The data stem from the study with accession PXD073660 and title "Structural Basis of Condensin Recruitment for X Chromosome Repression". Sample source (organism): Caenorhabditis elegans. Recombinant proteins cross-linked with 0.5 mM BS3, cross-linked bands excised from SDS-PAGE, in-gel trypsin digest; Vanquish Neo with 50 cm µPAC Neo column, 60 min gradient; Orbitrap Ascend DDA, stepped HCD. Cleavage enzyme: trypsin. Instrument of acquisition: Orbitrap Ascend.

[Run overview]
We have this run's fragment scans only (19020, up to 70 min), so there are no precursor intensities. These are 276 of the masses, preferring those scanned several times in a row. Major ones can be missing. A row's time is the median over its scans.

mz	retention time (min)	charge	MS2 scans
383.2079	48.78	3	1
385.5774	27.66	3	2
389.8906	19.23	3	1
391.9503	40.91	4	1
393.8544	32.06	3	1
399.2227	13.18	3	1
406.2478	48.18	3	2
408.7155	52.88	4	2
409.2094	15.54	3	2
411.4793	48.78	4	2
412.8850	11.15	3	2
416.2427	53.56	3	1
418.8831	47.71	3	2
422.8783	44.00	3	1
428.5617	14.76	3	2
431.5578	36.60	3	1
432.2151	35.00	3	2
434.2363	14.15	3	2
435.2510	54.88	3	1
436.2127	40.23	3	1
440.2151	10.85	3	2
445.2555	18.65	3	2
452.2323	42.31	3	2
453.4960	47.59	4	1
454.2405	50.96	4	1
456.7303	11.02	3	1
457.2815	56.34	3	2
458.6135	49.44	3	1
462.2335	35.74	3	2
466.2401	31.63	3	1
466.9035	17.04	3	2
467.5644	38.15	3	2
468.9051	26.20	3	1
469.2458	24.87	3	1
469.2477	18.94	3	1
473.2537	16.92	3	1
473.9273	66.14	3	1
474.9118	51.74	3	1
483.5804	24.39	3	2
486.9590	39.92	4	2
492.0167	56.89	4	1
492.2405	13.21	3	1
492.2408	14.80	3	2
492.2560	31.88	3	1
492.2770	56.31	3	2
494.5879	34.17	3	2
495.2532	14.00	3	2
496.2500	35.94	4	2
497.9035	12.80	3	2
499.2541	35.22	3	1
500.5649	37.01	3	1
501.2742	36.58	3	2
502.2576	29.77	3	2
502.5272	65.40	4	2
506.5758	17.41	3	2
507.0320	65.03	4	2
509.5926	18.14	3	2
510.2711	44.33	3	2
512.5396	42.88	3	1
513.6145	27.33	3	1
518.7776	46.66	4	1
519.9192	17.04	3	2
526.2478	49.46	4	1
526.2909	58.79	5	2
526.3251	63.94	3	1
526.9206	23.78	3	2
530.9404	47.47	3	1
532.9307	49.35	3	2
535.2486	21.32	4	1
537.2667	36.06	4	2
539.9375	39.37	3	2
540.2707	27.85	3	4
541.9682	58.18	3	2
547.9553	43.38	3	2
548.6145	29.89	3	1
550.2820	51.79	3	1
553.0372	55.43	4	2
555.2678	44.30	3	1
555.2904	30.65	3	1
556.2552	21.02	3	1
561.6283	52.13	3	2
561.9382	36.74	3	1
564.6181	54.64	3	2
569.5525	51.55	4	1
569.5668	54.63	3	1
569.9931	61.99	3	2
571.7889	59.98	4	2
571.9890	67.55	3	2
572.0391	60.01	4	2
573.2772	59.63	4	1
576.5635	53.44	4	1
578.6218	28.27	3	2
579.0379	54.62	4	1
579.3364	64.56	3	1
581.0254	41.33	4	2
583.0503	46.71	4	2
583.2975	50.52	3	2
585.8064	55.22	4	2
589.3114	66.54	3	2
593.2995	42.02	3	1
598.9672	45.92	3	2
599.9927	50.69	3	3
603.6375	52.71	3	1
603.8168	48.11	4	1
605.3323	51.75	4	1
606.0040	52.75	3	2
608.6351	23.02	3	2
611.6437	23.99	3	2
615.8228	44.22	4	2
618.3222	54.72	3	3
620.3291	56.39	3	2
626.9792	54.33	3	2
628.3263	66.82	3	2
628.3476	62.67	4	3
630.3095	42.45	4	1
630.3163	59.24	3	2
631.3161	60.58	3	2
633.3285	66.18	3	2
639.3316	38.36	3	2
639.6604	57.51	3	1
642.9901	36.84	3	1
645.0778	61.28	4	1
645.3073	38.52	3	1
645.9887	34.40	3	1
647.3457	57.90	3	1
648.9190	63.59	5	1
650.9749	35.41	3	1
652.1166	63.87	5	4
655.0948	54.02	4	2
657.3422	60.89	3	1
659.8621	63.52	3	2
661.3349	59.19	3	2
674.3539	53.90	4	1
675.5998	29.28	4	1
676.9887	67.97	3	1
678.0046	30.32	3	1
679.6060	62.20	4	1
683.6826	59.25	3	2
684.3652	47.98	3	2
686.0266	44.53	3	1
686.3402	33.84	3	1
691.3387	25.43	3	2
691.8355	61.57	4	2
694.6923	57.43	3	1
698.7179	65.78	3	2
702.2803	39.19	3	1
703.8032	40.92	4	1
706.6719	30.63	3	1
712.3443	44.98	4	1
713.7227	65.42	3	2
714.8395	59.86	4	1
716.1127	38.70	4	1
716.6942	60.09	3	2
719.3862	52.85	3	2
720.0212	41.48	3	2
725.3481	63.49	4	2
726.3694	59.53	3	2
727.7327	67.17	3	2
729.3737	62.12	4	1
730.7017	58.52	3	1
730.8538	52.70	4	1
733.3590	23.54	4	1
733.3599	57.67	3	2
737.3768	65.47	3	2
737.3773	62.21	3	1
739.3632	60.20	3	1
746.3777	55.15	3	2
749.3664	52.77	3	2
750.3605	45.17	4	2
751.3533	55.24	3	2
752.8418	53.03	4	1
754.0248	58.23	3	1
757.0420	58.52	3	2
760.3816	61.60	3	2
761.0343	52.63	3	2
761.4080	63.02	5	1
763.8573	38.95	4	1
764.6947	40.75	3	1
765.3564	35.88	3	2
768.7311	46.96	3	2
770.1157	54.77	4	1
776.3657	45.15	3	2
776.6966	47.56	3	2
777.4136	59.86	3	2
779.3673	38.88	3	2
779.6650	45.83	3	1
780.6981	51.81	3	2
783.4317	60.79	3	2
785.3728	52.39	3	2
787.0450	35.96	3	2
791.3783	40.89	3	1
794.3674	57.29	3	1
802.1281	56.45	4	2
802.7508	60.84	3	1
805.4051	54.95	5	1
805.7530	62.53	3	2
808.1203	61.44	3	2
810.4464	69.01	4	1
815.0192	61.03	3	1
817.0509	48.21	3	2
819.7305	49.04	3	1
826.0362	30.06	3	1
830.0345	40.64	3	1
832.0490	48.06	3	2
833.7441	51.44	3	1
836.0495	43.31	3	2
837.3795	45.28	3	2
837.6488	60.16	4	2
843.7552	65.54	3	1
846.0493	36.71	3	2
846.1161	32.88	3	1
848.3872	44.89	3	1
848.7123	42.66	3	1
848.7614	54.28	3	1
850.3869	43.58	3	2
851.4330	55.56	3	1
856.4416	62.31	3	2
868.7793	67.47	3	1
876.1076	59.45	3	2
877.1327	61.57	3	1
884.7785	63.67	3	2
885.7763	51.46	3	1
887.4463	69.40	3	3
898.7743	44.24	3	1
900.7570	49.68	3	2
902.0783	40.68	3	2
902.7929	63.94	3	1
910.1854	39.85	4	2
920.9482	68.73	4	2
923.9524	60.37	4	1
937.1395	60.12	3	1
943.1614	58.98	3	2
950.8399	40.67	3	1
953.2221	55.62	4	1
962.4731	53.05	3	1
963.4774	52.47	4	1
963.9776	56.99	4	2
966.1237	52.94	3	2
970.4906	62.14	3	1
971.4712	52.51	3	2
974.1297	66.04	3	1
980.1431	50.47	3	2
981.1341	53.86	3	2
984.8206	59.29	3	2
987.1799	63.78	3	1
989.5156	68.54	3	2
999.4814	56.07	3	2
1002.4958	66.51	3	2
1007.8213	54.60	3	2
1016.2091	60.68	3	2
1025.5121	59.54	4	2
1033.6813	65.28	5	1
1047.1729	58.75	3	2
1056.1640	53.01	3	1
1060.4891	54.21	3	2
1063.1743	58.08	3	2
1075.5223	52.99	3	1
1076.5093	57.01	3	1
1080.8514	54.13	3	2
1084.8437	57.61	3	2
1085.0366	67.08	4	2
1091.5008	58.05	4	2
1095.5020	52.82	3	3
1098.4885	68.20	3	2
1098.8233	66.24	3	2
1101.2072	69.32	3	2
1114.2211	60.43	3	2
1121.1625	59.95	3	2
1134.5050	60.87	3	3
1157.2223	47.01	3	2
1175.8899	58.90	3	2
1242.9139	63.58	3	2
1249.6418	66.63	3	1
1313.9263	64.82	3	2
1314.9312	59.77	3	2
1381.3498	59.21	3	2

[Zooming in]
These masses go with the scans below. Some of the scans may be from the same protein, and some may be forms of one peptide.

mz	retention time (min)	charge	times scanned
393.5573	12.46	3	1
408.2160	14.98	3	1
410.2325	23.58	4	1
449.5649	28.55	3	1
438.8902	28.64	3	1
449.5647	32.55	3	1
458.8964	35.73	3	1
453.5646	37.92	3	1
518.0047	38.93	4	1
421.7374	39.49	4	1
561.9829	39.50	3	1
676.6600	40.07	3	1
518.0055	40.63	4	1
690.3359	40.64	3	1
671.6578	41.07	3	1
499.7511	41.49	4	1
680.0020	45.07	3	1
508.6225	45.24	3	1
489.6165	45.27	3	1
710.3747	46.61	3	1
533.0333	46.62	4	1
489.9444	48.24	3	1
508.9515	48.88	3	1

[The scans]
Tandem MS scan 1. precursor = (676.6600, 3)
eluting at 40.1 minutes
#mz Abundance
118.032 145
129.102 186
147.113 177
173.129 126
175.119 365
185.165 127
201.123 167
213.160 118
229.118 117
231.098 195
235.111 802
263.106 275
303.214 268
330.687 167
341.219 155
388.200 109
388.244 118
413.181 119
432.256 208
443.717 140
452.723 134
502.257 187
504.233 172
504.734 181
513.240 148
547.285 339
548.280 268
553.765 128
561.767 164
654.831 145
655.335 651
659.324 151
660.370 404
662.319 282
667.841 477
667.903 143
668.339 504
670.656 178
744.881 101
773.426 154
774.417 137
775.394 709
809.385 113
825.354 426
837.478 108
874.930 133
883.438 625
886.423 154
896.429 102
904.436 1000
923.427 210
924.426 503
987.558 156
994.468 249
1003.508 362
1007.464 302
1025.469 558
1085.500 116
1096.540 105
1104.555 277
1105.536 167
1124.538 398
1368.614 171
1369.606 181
Likeliest peptide: M[+31.9898]VNYREVTVEDLDEKR
ID confidence: very likely
Close rivals: none close
Peak identities: 175.12 [y1]; 303.21 [y2]; 432.26 [y3]; 547.29 [y4]; 660.37 [y5]; 330.69 [y5(2+)]; 775.39 [y6]; 388.20 [y6(2+)]; 904.44 [y7]; 452.72 [y7(2+)]; 1003.51 [y8]; 502.26 [y8(2+)]; 1104.56 [y9]; 744.88 [y12(2+)]; 883.44 [y14(2+)]; 263.11 [b2]; 825.35 [b6]; 413.18 [b6(2+)]; 924.43 [b7]; 1025.47 [b8]; 513.24 [b8(2+)]; 1124.54 [b9]; 1368.61 [b11]; 886.42 [y7-H2O]; 443.72 [y7-H2O(2+)]; 874.93 [y14-NH3(2+)]; 1007.46 [b8-H2O]; 504.23 [b8-H2O(2+)]; 553.77 [b9-H2O(2+)]; 235.11 [a2]; 896.43 [a7]; 1096.54 [a9]; 670.66 [parent-H2O(3+)]; 173.13 [internal VT-CO]; 201.12 [internal VT]; 229.12 [internal EV]; 548.28 [internal YREV]; 504.73 [b8-H2O(2+) iso1]; 1369.61 [b11 iso1]

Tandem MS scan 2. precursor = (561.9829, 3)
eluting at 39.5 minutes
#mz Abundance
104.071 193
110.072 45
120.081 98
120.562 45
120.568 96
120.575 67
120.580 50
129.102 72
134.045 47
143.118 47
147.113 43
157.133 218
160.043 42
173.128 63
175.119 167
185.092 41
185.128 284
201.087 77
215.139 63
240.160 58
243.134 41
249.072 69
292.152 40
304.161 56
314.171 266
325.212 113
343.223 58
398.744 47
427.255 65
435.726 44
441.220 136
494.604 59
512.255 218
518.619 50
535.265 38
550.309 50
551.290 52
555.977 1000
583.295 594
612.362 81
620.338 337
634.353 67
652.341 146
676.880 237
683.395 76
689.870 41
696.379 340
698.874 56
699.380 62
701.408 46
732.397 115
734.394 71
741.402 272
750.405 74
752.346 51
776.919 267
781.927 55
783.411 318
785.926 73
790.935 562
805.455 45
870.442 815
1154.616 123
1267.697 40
Likeliest peptide: TRIAELKSSIAAHER as its M+2 isotope
ID confidence: near certain
Close rivals: none close
Peak identities: 175.12 [y1]; 304.16 [y2]; 441.22 [y3]; 512.26 [y4]; 583.30 [y5]; 292.15 [y5(2+)]; 696.38 [y6]; 783.41 [y7]; 870.44 [y8]; 435.73 [y8(2+)]; 120.58 [b2-H2O(2+)]; 612.36 [b12-H2O(2+)]; 314.17 [internal IAE]; 427.26 [internal IAEL]; 110.07 [immonium H]

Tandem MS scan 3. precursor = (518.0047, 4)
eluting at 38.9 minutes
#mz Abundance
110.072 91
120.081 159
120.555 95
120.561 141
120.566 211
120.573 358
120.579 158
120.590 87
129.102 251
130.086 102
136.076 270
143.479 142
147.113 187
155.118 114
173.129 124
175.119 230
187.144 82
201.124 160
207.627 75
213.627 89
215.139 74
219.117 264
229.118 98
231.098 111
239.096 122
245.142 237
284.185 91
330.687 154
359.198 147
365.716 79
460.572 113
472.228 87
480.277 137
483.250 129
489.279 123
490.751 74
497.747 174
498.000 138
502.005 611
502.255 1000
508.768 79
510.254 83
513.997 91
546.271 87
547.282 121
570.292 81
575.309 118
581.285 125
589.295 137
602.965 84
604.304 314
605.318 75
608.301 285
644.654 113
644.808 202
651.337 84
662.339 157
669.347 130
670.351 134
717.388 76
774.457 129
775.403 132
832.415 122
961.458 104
Likeliest peptide: M[+15.9949]VNYREVTVEDLDEK[+57.0215]R
ID confidence: toss-up
Close rivals: M[+15.9949]VNYREVTVEDLDE[+57.0215]KR [long shot]
The site of the modification is ambiguous.
Peak identities (first sequence): 175.12 [y1]; 489.28 [y3]; 245.14 [y3(2+)]; 604.30 [y4]; 717.39 [y5]; 359.20 [y5(2+)]; 832.42 [y6]; 961.46 [y7]; 581.29 [y9(2+)]; 570.29 [y13(3+)]; 608.30 [y14(3+)]; 472.23 [y7-H2O(2+)]; 219.12 [a2]; 502.01 [parent-CH4SO(4+)]; 136.08 [immonium Y]; 502.26 [parent-CH4SO(4+) iso1]

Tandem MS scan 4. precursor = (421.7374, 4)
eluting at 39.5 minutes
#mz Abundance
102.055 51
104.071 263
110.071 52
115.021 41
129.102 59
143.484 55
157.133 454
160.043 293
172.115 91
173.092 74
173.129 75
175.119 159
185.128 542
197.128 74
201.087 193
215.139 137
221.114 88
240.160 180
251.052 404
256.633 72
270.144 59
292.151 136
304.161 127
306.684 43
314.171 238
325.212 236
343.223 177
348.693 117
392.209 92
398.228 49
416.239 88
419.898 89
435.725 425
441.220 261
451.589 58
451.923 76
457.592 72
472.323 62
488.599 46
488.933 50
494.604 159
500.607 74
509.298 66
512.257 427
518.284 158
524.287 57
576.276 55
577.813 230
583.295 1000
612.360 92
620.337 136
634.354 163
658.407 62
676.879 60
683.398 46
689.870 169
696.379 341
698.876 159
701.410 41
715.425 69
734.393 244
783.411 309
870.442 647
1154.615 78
Likeliest peptide: TRIAELKSSIAAHER as its M+2 isotope
ID confidence: very likely
Close rivals: none close
Peak identities: 175.12 [y1]; 304.16 [y2]; 441.22 [y3]; 221.11 [y3(2+)]; 512.26 [y4]; 256.63 [y4(2+)]; 583.30 [y5]; 292.15 [y5(2+)]; 696.38 [y6]; 348.69 [y6(2+)]; 783.41 [y7]; 392.21 [y7(2+)]; 870.44 [y8]; 435.73 [y8(2+)]; 612.36 [b12-H2O(2+)]; 157.13 [internal IA-CO]; 173.09 [internal AE-CO]; 185.13 [internal IA]; 201.09 [internal AE]; 314.17 [internal IAE]; 102.06 [immonium E]; 110.07 [immonium H]

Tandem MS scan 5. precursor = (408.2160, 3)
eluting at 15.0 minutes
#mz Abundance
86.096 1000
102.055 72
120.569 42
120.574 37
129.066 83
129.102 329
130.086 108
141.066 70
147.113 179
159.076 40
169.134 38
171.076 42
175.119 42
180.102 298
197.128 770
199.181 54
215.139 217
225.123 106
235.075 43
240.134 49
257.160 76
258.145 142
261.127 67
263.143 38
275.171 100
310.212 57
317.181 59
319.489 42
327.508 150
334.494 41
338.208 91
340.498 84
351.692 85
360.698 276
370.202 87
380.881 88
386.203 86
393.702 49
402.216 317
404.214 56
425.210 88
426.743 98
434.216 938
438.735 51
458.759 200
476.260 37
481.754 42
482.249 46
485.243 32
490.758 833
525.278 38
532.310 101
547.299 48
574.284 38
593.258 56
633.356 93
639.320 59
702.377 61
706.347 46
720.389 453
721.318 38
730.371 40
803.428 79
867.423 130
Likeliest peptide: ELIM[+15.9949]STKEQK
ID confidence: near certain
Close rivals: none close
Peak identities: 147.11 [y1]; 275.17 [y2]; 404.21 [y3]; 532.31 [y4]; 633.36 [y5]; 317.18 [y5(2+)]; 720.39 [y6]; 360.70 [y6(2+)]; 867.42 [y7]; 434.22 [y7(2+)]; 490.76 [y8(2+)]; 327.51 [y8(3+)]; 547.30 [y9(2+)]; 129.10 [y1-H2O]; 130.09 [y1-NH3]; 257.16 [y2-H2O]; 258.15 [y2-NH3]; 386.20 [y3-H2O]; 702.38 [y6-H2O]; 351.69 [y6-H2O(2+)]; 803.43 [y7-CH4SO]; 425.21 [y7-H2O(2+)]; 458.76 [y8-CH4SO(2+)]; 481.75 [y8-H2O(2+)]; 482.25 [y8-NH3(2+)]; 225.12 [b2-H2O]; 338.21 [b3-H2O]; 485.24 [b4-H2O]; 102.06 [a1]; 215.14 [a2]; 402.22 [parent-H2O(3+)]; 235.08 [internal M[+15.9949]S]; 261.13 [internal IM[+15.9949]]; 86.10 [immonium L/I]

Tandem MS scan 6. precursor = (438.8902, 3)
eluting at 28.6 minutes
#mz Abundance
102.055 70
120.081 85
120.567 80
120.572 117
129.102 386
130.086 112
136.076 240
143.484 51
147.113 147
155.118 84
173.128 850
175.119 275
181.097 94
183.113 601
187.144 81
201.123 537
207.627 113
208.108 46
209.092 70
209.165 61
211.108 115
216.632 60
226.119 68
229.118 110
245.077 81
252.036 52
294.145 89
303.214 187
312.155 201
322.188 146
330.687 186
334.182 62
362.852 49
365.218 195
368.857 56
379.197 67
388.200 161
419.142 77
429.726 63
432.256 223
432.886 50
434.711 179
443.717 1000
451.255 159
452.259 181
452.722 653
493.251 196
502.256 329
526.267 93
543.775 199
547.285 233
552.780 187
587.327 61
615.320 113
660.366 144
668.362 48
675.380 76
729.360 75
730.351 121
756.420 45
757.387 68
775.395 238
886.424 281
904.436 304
Against scan 1, the neutral mass is about 713.31 Da lighter. The peaks in common include that scan's y4, y5, y5(2+), y6, y6(2+), y7, y7(2+) and y8(2+). Shifted by that mass: that scan's b8 to 312.16 (b3 here).
Likeliest peptide: EVT[-18.0106]VEDLDEKR
ID confidence: very likely
Close rivals: none close
Peak identities: 175.12 [y1]; 303.21 [y2]; 432.26 [y3]; 216.63 [y3(2+)]; 547.29 [y4]; 660.37 [y5]; 330.69 [y5(2+)]; 775.40 [y6]; 388.20 [y6(2+)]; 904.44 [y7]; 452.72 [y7(2+)]; 502.26 [y8(2+)]; 543.78 [y9(2+)]; 362.85 [y9(3+)]; 229.12 [b2]; 312.16 [b3]; 207.63 [y3-H2O(2+)]; 757.39 [y6-H2O]; 379.20 [y6-H2O(2+)]; 886.42 [y7-H2O]; 443.72 [y7-H2O(2+)]; 493.25 [y8-H2O(2+)]; 211.11 [b2-H2O]; 294.15 [b3-H2O]; 102.06 [a1]; 201.12 [a2]; 432.89 [parent-H2O(3+)]; 155.12 [internal VT[-18.0106]-CO]; 183.11 [internal VT[-18.0106]]; 245.08 [internal ED]

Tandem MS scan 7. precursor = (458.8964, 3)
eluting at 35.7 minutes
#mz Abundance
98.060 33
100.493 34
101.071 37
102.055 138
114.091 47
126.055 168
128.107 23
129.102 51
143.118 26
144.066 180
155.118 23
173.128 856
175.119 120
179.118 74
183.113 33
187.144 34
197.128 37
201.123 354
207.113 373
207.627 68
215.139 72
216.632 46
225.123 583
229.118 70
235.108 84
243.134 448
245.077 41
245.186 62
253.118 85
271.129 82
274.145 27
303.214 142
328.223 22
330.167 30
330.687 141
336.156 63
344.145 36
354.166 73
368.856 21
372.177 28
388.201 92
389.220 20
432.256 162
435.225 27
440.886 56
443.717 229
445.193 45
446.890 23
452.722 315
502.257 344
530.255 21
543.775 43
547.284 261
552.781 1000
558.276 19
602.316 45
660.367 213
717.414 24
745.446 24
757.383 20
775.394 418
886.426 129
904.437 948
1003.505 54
Against scan 6, this peptide measures about 60.02 Da heavier. Recurring here: that scan's y4, y5, y5(2+), y6, y6(2+), y7, y7(2+) and y8(2+). Moved by the same mass: that scan's b3 to 372.18.
Likeliest peptide: [+42.0106]-EVTVEDLDEKR
ID confidence: very likely
Close rivals: none close
Peak identities: 175.12 [y1]; 303.21 [y2]; 432.26 [y3]; 216.63 [y3(2+)]; 547.28 [y4]; 274.15 [y4(2+)]; 660.37 [y5]; 330.69 [y5(2+)]; 775.39 [y6]; 388.20 [y6(2+)]; 904.44 [y7]; 452.72 [y7(2+)]; 1003.51 [y8]; 502.26 [y8(2+)]; 552.78 [y9(2+)]; 368.86 [y9(3+)]; 602.32 [y10(2+)]; 271.13 [b2]; 372.18 [b3]; 207.63 [y3-H2O(2+)]; 530.26 [y4-NH3]; 757.38 [y6-H2O]; 886.43 [y7-H2O]; 443.72 [y7-H2O(2+)]; 543.78 [y9-H2O(2+)]; 253.12 [b2-H2O]; 354.17 [b3-H2O]; 144.07 [a1]; 243.13 [a2]; 173.13 [internal VT-CO]; 183.11 [internal VT-H2O]; 201.12 [internal VT]; 229.12 [internal VE]; 245.08 [internal ED]; 330.17 [internal TVE]; 344.15 [internal VED]; 445.19 [internal TVED]; 102.06 [immonium E]

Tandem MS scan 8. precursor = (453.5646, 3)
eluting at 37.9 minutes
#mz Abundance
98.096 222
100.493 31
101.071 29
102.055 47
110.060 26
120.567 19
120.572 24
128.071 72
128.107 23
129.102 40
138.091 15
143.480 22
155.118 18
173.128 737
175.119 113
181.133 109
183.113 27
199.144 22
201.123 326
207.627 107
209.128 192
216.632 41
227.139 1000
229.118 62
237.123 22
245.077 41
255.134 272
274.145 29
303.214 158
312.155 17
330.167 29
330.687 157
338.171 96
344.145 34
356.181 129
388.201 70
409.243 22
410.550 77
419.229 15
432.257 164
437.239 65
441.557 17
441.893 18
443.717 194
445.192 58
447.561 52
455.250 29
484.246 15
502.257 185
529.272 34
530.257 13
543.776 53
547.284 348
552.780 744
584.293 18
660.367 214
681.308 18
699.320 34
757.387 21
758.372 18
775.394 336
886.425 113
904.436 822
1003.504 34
Relative to scan 7, the neutral mass is about 16.00 Da lighter. The peaks in common include that scan's y5, y5(2+), y6, y6(2+), y7, y8, y8(2+) and y9(2+). Moved by the same mass: that scan's b2 to 255.13, b3 to 356.18.
Likeliest peptide: [+26.0157]-EVTVEDLDEKR
ID confidence: very likely
Close rivals: none close
Peak identities: 175.12 [y1]; 303.21 [y2]; 432.26 [y3]; 216.63 [y3(2+)]; 547.28 [y4]; 274.15 [y4(2+)]; 660.37 [y5]; 330.69 [y5(2+)]; 775.39 [y6]; 388.20 [y6(2+)]; 904.44 [y7]; 1003.50 [y8]; 502.26 [y8(2+)]; 552.78 [y9(2+)]; 255.13 [b2]; 356.18 [b3]; 455.25 [b4]; 584.29 [b5]; 699.32 [b6]; 207.63 [y3-H2O(2+)]; 529.27 [y4-H2O]; 530.26 [y4-NH3]; 757.39 [y6-H2O]; 758.37 [y6-NH3]; 886.43 [y7-H2O]; 443.72 [y7-H2O(2+)]; 543.78 [y9-H2O(2+)]; 237.12 [b2-H2O]; 338.17 [b3-H2O]; 437.24 [b4-H2O]; 681.31 [b6-H2O]; 128.07 [a1]; 227.14 [a2]; 447.56 [parent-H2O(3+)]; 173.13 [internal VT-CO]; 183.11 [internal VT-H2O]; 201.12 [internal VT]; 229.12 [internal VE]; 245.08 [internal ED]; 312.16 [internal TVE-H2O]; 330.17 [internal TVE]; 344.15 [internal VED]; 445.19 [internal TVED]; 102.06 [immonium E]

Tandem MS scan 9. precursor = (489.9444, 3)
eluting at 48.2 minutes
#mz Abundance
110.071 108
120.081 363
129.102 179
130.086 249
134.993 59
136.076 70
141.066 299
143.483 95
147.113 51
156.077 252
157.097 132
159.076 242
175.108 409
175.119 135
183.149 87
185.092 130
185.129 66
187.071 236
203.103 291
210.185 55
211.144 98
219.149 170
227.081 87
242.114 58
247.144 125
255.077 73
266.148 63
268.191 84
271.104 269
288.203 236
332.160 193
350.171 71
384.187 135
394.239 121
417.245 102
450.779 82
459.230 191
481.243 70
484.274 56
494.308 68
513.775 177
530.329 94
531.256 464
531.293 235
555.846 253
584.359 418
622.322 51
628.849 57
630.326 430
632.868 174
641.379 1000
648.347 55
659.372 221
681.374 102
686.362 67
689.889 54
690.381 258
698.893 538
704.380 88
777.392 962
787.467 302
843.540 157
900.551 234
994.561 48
Likeliest peptide: ADNGPIIKQ[+0.9840]LEIR
ID confidence: near certain
Close rivals: none close
Peak identities: 175.12 [y1]; 288.20 [y2]; 417.25 [y3]; 530.33 [y4]; 659.37 [y5]; 787.47 [y6]; 394.24 [y6(2+)]; 900.55 [y7]; 450.78 [y7(2+)]; 555.85 [y9(2+)]; 584.36 [y10(2+)]; 641.38 [y11(2+)]; 698.89 [y12(2+)]; 187.07 [b2]; 632.87 [y11-NH3(2+)]; 689.89 [y12-H2O(2+)]; 690.38 [y12-NH3(2+)]; 159.08 [a2]

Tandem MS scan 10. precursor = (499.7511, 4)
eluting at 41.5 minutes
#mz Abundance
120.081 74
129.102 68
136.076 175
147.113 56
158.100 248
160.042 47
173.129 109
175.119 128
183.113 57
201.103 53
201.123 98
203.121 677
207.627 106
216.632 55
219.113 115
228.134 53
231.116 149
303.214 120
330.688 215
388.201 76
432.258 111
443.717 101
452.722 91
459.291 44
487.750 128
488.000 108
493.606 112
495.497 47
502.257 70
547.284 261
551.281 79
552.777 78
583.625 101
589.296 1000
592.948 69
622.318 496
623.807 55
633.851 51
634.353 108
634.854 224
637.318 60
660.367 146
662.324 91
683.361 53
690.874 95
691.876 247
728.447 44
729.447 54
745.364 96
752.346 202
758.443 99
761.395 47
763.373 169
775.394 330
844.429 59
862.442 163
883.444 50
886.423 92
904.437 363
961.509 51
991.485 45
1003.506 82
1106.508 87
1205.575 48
Relative to scan 1, this peptide measures about 31.98 Da lighter. The peaks in common include scan 1's y5(2+), y6, y6(2+), y7, y7(2+), y8, y8(2+) and y14(2+). Moved by the same mass: scan 1's b2 to 231.12.
Likeliest peptide: MVNYREVTVEDLDEKR
ID confidence: near certain
Close rivals: none close
Peak identities: 175.12 [y1]; 303.21 [y2]; 432.26 [y3]; 216.63 [y3(2+)]; 547.28 [y4]; 660.37 [y5]; 330.69 [y5(2+)]; 775.39 [y6]; 388.20 [y6(2+)]; 904.44 [y7]; 452.72 [y7(2+)]; 1003.51 [y8]; 502.26 [y8(2+)]; 552.78 [y9(2+)]; 551.28 [y13(3+)]; 883.44 [y14(2+)]; 589.30 [y14(3+)]; 622.32 [y15(3+)]; 231.12 [b2]; 207.63 [y3-H2O(2+)]; 886.42 [y7-H2O]; 443.72 [y7-H2O(2+)]; 203.12 [a2]; 495.50 [parent-NH3(4+)]; 173.13 [internal VT-CO]; 183.11 [internal VT-H2O]; 201.12 [internal VT]; 136.08 [immonium Y]

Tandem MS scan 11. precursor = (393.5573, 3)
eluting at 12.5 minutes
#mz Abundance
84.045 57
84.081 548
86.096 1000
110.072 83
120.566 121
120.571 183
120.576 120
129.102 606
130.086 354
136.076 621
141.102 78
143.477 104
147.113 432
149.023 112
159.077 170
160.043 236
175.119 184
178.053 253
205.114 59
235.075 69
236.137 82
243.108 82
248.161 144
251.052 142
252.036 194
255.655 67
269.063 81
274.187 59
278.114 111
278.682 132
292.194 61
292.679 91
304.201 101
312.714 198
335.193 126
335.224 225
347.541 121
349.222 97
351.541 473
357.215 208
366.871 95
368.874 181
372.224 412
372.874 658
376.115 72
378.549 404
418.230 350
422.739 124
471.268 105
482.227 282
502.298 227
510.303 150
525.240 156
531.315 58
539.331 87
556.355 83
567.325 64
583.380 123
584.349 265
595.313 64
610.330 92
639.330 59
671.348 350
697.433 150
Likeliest peptide: K[+57.0215]RELIM[+15.9949]STK
ID confidence: toss-up
Close rivals: [+57.0215]-KRELIM[+15.9949]STK [long shot]; KRE[+57.0215]LIM[+15.9949]STK [long shot]
The site of the modification is ambiguous.
Peak identities (first sequence): 147.11 [y1]; 248.16 [y2]; 335.19 [y3]; 482.23 [y4]; 595.31 [y5]; 471.27 [b3]; 236.14 [b3(2+)]; 584.35 [b4]; 292.68 [b4(2+)]; 697.43 [b5]; 349.22 [b5(2+)]; 422.74 [b6(2+)]; 129.10 [y1-H2O]; 130.09 [y1-NH3]; 418.23 [y4-CH4SO]; 531.32 [y5-CH4SO]; 567.33 [b4-NH3]; 556.36 [a4]; 372.22 [parent-CH4SO(3+)]; 84.05 [immonium E-H2O]; 84.08 [immonium K-NH3]; 86.10 [immonium L/I]

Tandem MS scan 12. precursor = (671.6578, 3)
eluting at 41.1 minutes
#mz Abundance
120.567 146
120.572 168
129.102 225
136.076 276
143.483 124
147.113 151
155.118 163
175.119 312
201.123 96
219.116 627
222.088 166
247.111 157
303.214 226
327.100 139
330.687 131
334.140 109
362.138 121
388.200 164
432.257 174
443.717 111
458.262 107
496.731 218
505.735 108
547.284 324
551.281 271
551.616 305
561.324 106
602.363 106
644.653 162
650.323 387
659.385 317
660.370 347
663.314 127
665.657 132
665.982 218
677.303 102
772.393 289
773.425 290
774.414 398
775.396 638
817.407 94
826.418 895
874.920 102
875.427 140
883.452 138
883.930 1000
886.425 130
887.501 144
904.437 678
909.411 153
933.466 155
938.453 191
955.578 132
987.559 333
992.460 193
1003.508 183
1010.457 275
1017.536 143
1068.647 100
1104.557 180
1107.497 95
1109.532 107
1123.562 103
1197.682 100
Compared with scan 10, this peptide measures about 16.98 Da heavier. Recurring here: that scan's y4, y5, y5(2+), y6, y6(2+), y7, y8 and y13(3+).
Likeliest peptide: M[+15.9949]VN[+0.9840]YREVTVEDLDEKR
ID confidence: near certain
Close rivals: none close
Peak identities: 175.12 [y1]; 303.21 [y2]; 432.26 [y3]; 547.28 [y4]; 660.37 [y5]; 330.69 [y5(2+)]; 775.40 [y6]; 388.20 [y6(2+)]; 904.44 [y7]; 1003.51 [y8]; 1104.56 [y9]; 826.42 [y13(2+)]; 551.28 [y13(3+)]; 883.93 [y14(2+)]; 933.47 [y15(2+)]; 247.11 [b2]; 362.14 [b3]; 909.41 [b7]; 1010.46 [b8]; 505.74 [b8(2+)]; 1109.53 [b9]; 677.30 [b11(2+)]; 886.43 [y7-H2O]; 443.72 [y7-H2O(2+)]; 817.41 [y13-H2O(2+)]; 874.92 [y14-H2O(2+)]; 875.43 [y14-NH3(2+)]; 992.46 [b8-H2O]; 496.73 [b8-H2O(2+)]; 219.12 [a2]; 334.14 [a3]; 650.32 [parent-CH4SO(3+)]; 665.66 [parent-H2O(3+)]; 665.98 [parent-NH3(3+)]; 201.12 [internal VT]; 136.08 [immonium Y]; 551.62 [y13(3+) iso1]

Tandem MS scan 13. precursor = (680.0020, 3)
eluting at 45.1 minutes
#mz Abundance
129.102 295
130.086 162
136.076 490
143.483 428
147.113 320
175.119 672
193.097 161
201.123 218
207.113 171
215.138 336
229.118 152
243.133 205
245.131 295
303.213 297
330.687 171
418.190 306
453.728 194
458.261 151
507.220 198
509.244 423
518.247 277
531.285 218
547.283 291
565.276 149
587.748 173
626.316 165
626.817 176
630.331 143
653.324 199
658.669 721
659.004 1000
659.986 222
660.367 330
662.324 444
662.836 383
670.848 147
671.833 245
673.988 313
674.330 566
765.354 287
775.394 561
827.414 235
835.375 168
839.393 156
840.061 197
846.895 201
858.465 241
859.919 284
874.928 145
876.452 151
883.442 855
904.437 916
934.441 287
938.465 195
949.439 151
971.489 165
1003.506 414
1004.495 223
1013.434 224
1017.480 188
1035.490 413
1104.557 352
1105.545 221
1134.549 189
Relative to scan 10, this peptide measures about 42.01 Da heavier. The peaks in common include that scan's y2, y4, y5, y5(2+), y6, y7, y8 and y14(2+).
Likeliest peptide: [+42.0106]-MVNYREVTVEDLDEKR
ID confidence: very likely
Close rivals: none close
Peak identities: 175.12 [y1]; 303.21 [y2]; 547.28 [y4]; 660.37 [y5]; 330.69 [y5(2+)]; 775.39 [y6]; 904.44 [y7]; 1003.51 [y8]; 1104.56 [y9]; 883.44 [y14(2+)]; 835.38 [b6]; 418.19 [b6(2+)]; 934.44 [b7]; 1035.49 [b8]; 518.25 [b8(2+)]; 874.93 [y14-NH3(2+)]; 1017.48 [b8-H2O]; 509.24 [b8-H2O(2+)]; 245.13 [a2]; 674.33 [parent-NH3(3+)]; 201.12 [internal VT]; 229.12 [internal EV]; 136.08 [immonium Y]

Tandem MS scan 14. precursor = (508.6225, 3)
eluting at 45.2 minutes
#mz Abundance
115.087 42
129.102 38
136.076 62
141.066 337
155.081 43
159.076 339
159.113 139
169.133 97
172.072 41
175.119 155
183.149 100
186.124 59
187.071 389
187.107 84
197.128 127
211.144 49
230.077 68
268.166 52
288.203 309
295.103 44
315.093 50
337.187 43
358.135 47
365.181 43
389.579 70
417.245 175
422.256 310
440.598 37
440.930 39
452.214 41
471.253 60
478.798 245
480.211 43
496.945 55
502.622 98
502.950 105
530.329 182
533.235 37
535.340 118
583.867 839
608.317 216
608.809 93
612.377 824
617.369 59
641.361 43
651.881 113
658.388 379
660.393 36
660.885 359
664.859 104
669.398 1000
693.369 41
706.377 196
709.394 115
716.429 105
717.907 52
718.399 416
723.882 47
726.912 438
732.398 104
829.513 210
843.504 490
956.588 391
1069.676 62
Relative to scan 9, the neutral mass is about 56.03 Da heavier. The peaks in common include that scan's b2, y1, y2, y3 and y4. Moved by the same mass, divided by the ion's charge: scan 9's y6 to 843.50, y6(2+) to 422.26, y7 to 956.59, y7(2+) to 478.80, y9(2+) to 583.87.
Likeliest peptide: ADNGPIIK[+57.0215]QLEIR
ID confidence: very likely
Close rivals: none close
Peak identities: 175.12 [y1]; 288.20 [y2]; 417.25 [y3]; 530.33 [y4]; 658.39 [y5]; 843.50 [y6]; 422.26 [y6(2+)]; 956.59 [y7]; 478.80 [y7(2+)]; 1069.68 [y8]; 535.34 [y8(2+)]; 583.87 [y9(2+)]; 612.38 [y10(2+)]; 669.40 [y11(2+)]; 726.91 [y12(2+)]; 187.07 [b2]; 358.14 [b4]; 641.36 [y5-NH3]; 660.39 [y11-H2O(2+)]; 660.89 [y11-NH3(2+)]; 717.91 [y12-H2O(2+)]; 718.40 [y12-NH3(2+)]; 159.08 [a2]; 502.62 [parent-H2O(3+)]; 502.95 [parent-NH3(3+)]; 155.08 [internal GP]; 172.07 [internal NG]; 183.15 [internal PI-CO]; 211.14 [internal PI]; 230.08 [internal DN]; 268.17 [internal GPI]

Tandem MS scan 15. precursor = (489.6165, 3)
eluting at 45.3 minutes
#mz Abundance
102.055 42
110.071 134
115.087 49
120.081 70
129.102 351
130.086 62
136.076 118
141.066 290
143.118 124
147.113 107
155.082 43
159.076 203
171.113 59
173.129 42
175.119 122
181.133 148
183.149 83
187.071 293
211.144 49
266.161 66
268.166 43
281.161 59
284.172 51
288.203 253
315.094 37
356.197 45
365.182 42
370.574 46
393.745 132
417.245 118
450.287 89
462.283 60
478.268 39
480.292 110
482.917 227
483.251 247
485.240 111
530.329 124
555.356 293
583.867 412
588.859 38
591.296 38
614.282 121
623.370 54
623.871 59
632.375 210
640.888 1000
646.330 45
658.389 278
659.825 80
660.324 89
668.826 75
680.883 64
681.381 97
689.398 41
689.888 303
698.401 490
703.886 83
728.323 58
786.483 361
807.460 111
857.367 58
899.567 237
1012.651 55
Compared with scan 14, this peptide measures about 57.02 Da lighter. The peaks in common include that scan's b2, y1, y2, y3, y4 and y5. Shifted by that mass, divided by the ion's charge: that scan's y6 to 786.48, y6(2+) to 393.75, y7 to 899.57, y7(2+) to 450.29, y8 to 1012.65.
Likeliest peptide: ADNGPIIKQLEIR
ID confidence: near certain
Close rivals: none close
Peak identities: 175.12 [y1]; 288.20 [y2]; 417.25 [y3]; 530.33 [y4]; 658.39 [y5]; 786.48 [y6]; 393.75 [y6(2+)]; 899.57 [y7]; 450.29 [y7(2+)]; 1012.65 [y8]; 555.36 [y9(2+)]; 583.87 [y10(2+)]; 640.89 [y11(2+)]; 698.40 [y12(2+)]; 187.07 [b2]; 632.38 [y11-NH3(2+)]; 689.40 [y12-H2O(2+)]; 689.89 [y12-NH3(2+)]; 159.08 [a2]; 155.08 [internal GP]; 183.15 [internal PI-CO]; 211.14 [internal PI]; 268.17 [internal GPI]; 102.06 [immonium E]

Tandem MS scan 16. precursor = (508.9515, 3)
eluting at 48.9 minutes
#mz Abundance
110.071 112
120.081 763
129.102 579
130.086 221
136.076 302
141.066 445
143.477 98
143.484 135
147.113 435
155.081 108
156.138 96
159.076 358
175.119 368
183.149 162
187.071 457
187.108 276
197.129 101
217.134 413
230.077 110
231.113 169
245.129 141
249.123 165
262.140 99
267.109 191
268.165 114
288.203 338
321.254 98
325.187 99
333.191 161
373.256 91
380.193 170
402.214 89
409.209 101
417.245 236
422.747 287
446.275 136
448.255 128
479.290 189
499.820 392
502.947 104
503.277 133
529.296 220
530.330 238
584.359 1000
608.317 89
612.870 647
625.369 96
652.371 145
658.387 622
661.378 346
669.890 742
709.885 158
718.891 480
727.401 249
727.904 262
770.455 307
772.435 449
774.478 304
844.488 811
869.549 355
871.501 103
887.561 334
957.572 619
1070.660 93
Relative to scan 14, this peptide measures about 0.99 Da heavier. The peaks in common include that scan's b2, y1, y2, y3, y4 and y5. Moved by the same mass, divided by the ion's charge: scan 14's y6 to 844.49, y6(2+) to 422.75, y7 to 957.57, y7(2+) to 479.29, y8 to 1070.66.
Likeliest peptide: ADNGPIIK[+58.0055]QLEIR
ID confidence: likely
Close rivals: none close
Peak identities: 175.12 [y1]; 288.20 [y2]; 417.25 [y3]; 530.33 [y4]; 658.39 [y5]; 844.49 [y6]; 422.75 [y6(2+)]; 957.57 [y7]; 479.29 [y7(2+)]; 1070.66 [y8]; 584.36 [y9(2+)]; 612.87 [y10(2+)]; 669.89 [y11(2+)]; 727.40 [y12(2+)]; 187.07 [b2]; 661.38 [y11-NH3(2+)]; 718.89 [y12-NH3(2+)]; 159.08 [a2]; 502.95 [parent-H2O(3+)]; 503.28 [parent-NH3(3+)]; 155.08 [internal GP]; 230.08 [internal DN]; 268.17 [internal GPI]; 727.90 [y12(2+) iso1]

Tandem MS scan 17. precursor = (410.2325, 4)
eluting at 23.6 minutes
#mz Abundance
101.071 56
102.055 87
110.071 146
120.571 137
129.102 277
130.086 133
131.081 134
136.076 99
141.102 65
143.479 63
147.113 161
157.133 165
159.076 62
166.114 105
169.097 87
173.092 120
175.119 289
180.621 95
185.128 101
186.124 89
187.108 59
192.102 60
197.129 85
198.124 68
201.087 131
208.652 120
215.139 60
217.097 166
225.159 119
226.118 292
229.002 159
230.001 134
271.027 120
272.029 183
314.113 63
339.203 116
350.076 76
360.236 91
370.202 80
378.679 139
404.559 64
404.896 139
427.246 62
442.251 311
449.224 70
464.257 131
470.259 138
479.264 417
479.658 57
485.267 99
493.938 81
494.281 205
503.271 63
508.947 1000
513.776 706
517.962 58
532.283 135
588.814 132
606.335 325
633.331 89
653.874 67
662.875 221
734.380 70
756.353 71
Likeliest peptide: IAELK[+57.0215]SSIAAHERR
ID confidence: very likely
Close rivals: none close
Peak identities: 175.12 [y1]; 166.11 [y2(2+)]; 370.20 [y6(2+)]; 470.26 [y8(2+)]; 513.78 [y9(2+)]; 606.34 [y10(2+)]; 404.56 [y10(3+)]; 662.88 [y11(2+)]; 442.25 [y11(3+)]; 485.27 [y12(3+)]; 508.95 [y13(3+)]; 185.13 [b2]; 653.87 [y11-H2O(2+)]; 157.13 [a2]; 173.09 [internal AE-CO]; 201.09 [internal AE]; 102.06 [immonium E]; 110.07 [immonium H]

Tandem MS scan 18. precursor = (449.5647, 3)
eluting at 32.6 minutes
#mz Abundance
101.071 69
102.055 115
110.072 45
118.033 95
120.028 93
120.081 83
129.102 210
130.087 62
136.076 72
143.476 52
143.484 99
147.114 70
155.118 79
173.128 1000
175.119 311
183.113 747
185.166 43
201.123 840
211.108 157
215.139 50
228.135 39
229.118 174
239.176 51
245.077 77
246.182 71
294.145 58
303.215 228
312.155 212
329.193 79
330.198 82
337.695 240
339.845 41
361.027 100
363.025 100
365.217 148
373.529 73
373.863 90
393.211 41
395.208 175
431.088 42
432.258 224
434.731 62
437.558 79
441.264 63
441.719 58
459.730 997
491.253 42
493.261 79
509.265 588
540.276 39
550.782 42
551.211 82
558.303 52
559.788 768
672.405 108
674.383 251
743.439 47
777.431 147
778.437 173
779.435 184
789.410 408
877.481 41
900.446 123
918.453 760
Likeliest peptide: no reliable match

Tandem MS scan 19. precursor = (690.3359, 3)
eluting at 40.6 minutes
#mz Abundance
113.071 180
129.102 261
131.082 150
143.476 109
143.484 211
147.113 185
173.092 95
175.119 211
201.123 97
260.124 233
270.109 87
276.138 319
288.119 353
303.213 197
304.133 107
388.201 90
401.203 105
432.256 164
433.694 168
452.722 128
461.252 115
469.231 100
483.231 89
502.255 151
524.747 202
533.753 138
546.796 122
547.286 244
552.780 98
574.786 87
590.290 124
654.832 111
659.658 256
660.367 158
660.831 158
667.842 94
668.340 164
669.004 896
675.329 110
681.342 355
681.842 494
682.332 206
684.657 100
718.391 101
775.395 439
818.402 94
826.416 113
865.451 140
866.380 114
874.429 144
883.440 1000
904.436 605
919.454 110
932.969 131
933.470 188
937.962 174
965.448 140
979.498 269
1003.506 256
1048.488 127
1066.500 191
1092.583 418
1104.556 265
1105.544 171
Against scan 12, the neutral mass is about 56.03 Da heavier. Recurring here: that scan's y4, y5, y6, y6(2+), y7, y8, y9 and y13(2+). Moved by the same mass, divided by the ion's charge: scan 12's b7 to 965.45, b8 to 1066.50, b8(2+) to 533.75.
Likeliest peptide: [+57.0215]-M[+15.9949]VNYREVTVEDLDEKR
ID confidence: very likely
Close rivals: none close
Peak identities: 175.12 [y1]; 303.21 [y2]; 432.26 [y3]; 547.29 [y4]; 660.37 [y5]; 775.40 [y6]; 388.20 [y6(2+)]; 904.44 [y7]; 452.72 [y7(2+)]; 1003.51 [y8]; 502.26 [y8(2+)]; 1104.56 [y9]; 552.78 [y9(2+)]; 826.42 [y13(2+)]; 883.44 [y14(2+)]; 932.97 [y15(2+)]; 304.13 [b2]; 866.38 [b6]; 433.69 [b6(2+)]; 965.45 [b7]; 483.23 [b7(2+)]; 1066.50 [b8]; 533.75 [b8(2+)]; 874.43 [y14-H2O(2+)]; 1048.49 [b8-H2O]; 524.75 [b8-H2O(2+)]; 276.14 [a2]; 669.00 [parent-CH4SO(3+)]; 684.66 [parent-NH3(3+)]; 201.12 [internal VT]; 933.47 [y15(2+) iso1]

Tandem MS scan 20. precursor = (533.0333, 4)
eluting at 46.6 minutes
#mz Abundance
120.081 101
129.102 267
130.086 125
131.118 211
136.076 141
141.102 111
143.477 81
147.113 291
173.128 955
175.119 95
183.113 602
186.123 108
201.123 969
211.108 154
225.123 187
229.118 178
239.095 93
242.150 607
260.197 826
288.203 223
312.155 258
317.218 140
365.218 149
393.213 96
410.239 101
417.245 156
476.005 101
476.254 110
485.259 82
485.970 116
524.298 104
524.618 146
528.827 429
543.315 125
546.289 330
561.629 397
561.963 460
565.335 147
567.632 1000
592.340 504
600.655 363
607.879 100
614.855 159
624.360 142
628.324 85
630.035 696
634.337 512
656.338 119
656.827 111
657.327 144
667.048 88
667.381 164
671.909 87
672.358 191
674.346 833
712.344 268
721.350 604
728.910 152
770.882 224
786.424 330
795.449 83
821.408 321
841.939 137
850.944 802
Likeliest peptide: EVTVEDLDEK[+57.0215]RAQIADLK
ID confidence: toss-up
Close rivals: EVTVEDLDE[+57.0215]KRAQIADLK [long shot]; EVTVEDLDEKRAQIAD[+57.0215]LK [long shot]
The site of the modification is ambiguous.
Peak identities (first sequence): 147.11 [y1]; 260.20 [y2]; 614.86 [y10(2+)]; 410.24 [y10(3+)]; 728.91 [y12(2+)]; 786.42 [y13(2+)]; 524.62 [y13(3+)]; 850.94 [y14(2+)]; 567.63 [y14(3+)]; 600.66 [y15(3+)]; 634.34 [y16(3+)]; 476.01 [y16(4+)]; 229.12 [b2]; 129.10 [y1-H2O]; 130.09 [y1-NH3]; 841.94 [y14-H2O(2+)]; 211.11 [b2-H2O]; 312.16 [b3-H2O]; 201.12 [a2]; 476.25 [y16(4+) iso1]

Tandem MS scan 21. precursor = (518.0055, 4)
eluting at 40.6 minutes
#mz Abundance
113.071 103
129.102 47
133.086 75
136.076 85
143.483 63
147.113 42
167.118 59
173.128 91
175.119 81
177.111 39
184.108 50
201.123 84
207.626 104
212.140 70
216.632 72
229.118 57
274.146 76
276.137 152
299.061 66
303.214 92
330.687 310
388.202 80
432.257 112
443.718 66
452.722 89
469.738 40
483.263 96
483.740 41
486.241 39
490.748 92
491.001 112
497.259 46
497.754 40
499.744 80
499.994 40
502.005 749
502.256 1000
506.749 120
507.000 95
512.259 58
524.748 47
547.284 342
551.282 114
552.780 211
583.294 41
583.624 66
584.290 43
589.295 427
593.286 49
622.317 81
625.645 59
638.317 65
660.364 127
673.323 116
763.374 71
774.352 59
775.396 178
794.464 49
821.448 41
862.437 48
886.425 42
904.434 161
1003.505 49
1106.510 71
The same neutral mass as scan 19, in a different charge state and at about the same time. Recurring here: that scan's y5, y6, y6(2+), y7, y7(2+), y8, y8(2+) and y9(2+).
Likeliest peptide: [+57.0215]-M[+15.9949]VNYREVTVEDLDEKR
ID confidence: likely
Close rivals: M[+15.9949]VNYRE[+57.0215]VTVEDLDEKR [long shot]
The site of the modification is ambiguous.
Peak identities (first sequence): 175.12 [y1]; 303.21 [y2]; 432.26 [y3]; 216.63 [y3(2+)]; 547.28 [y4]; 274.15 [y4(2+)]; 660.36 [y5]; 330.69 [y5(2+)]; 775.40 [y6]; 388.20 [y6(2+)]; 904.43 [y7]; 452.72 [y7(2+)]; 1003.51 [y8]; 502.26 [y8(2+)]; 552.78 [y9(2+)]; 551.28 [y13(3+)]; 589.30 [y14(3+)]; 622.32 [y15(3+)]; 207.63 [y3-H2O(2+)]; 886.43 [y7-H2O]; 443.72 [y7-H2O(2+)]; 524.75 [b8-H2O(2+)]; 276.14 [a2]; 502.01 [parent-CH4SO(4+)]; 173.13 [internal VT-CO]; 201.12 [internal VT]; 229.12 [internal EV]; 136.08 [immonium Y]

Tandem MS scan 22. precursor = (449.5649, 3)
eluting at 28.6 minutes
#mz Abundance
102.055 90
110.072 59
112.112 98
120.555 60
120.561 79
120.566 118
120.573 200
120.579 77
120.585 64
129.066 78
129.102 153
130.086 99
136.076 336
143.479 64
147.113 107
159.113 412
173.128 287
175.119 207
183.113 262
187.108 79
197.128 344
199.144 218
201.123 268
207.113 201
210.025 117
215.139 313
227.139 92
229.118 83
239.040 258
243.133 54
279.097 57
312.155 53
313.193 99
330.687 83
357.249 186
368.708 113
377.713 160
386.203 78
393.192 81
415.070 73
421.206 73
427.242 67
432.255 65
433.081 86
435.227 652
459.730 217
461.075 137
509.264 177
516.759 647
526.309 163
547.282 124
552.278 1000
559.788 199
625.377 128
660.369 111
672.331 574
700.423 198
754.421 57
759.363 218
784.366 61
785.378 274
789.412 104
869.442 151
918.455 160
Likeliest peptide: unknown

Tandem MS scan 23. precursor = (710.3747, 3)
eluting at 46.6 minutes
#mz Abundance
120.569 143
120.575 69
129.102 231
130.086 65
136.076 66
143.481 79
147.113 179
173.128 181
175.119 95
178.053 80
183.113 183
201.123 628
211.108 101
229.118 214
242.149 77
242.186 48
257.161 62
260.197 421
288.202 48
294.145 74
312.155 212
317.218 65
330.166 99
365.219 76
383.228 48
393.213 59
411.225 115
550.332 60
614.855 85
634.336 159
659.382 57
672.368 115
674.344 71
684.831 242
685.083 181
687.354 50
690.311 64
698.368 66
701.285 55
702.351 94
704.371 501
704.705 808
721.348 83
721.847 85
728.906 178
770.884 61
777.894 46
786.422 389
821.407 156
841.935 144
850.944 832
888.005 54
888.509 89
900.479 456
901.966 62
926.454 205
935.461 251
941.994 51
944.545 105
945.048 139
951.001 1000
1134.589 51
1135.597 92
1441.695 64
Compared with scan 6, the neutral mass is about 814.45 Da heavier. The peaks in common include that scan's b2. Moved by the same mass, divided by the ion's charge: that scan's y9(2+) to 951.00 (y16(2+) here), y9(3+) to 634.34 (y16(3+) here).
Likeliest peptide: EVTVEDLDEK[+57.0215]RAQIADLK
ID confidence: toss-up
Close rivals: EVTVEDLDEKRAQIAD[+57.0215]LK [long shot]
The site of the modification is ambiguous.
Peak identities (first sequence): 147.11 [y1]; 260.20 [y2]; 550.33 [y9(2+)]; 614.86 [y10(2+)]; 672.37 [y11(2+)]; 728.91 [y12(2+)]; 786.42 [y13(2+)]; 850.94 [y14(2+)]; 900.48 [y15(2+)]; 951.00 [y16(2+)]; 634.34 [y16(3+)]; 229.12 [b2]; 330.17 [b3]; 935.46 [b16(2+)]; 129.10 [y1-H2O]; 130.09 [y1-NH3]; 242.19 [y2-H2O]; 841.94 [y14-H2O(2+)]; 941.99 [y16-H2O(2+)]; 211.11 [b2-H2O]; 312.16 [b3-H2O]; 411.23 [b4-H2O]; 926.45 [b16-H2O(2+)]; 201.12 [a2]; 704.37 [parent-H2O(3+)]; 704.71 [parent-NH3(3+)]; 242.15 [internal QI]

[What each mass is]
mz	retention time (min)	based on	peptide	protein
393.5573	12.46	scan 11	K[+57.0215]RELIM[+15.9949]STK (only a guess)	dpy-27, if the peptide is right
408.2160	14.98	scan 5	ELIM[+15.9949]STKEQK	dpy-27
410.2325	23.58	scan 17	IAELK[+57.0215]SSIAAHERR	dpy-27
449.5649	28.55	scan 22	no label	-
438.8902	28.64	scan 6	EVT[-18.0106]VEDLDEKR	dpy-27
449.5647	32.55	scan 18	no label	-
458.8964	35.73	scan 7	[+42.0106]-EVTVEDLDEKR	dpy-27
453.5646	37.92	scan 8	[+26.0157]-EVTVEDLDEKR	dpy-27
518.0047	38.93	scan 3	M[+15.9949]VNYREVTVEDLDEK[+57.0215]R (uncertain)	dpy-27, if the peptide is right
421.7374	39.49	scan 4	TRIAELKSSIAAHER as its M+2 isotope	dpy-27
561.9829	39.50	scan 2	TRIAELKSSIAAHER as its M+2 isotope	dpy-27
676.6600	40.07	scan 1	M[+31.9898]VNYREVTVEDLDEKR	dpy-27
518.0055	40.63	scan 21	[+57.0215]-M[+15.9949]VNYREVTVEDLDEKR (site uncertain)	dpy-27
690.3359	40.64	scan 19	[+57.0215]-M[+15.9949]VNYREVTVEDLDEKR	dpy-27
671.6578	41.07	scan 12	M[+15.9949]VN[+0.9840]YREVTVEDLDEKR	dpy-27
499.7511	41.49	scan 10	MVNYREVTVEDLDEKR	dpy-27
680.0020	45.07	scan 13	[+42.0106]-MVNYREVTVEDLDEKR	dpy-27
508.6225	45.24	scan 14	ADNGPIIK[+57.0215]QLEIR	dpy-27
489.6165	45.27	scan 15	ADNGPIIKQLEIR	dpy-27
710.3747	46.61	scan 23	EVTVEDLDEK[+57.0215]RAQIADLK (uncertain)	dpy-27, if the peptide is right
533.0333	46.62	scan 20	EVTVEDLDEK[+57.0215]RAQIADLK (only a guess)	dpy-27, if the peptide is right
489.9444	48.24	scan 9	ADNGPIIKQ[+0.9840]LEIR	dpy-27
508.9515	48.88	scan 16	ADNGPIIK[+58.0055]QLEIR (uncertain)	dpy-27, if the peptide is right

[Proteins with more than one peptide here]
- Scans 1, 2, 4, 5, 6, 7, 8, 9, 10, 12, 13, 14, 15, 17, 19 and 21: 6 peptides of Chromosome condensation protein dpy-27 (dpy-27, P48996). These scans cover residues 816-828 and 831-872 of its 1469 residues. Scans 3, 11, 16, 20 and 23 may belong here too.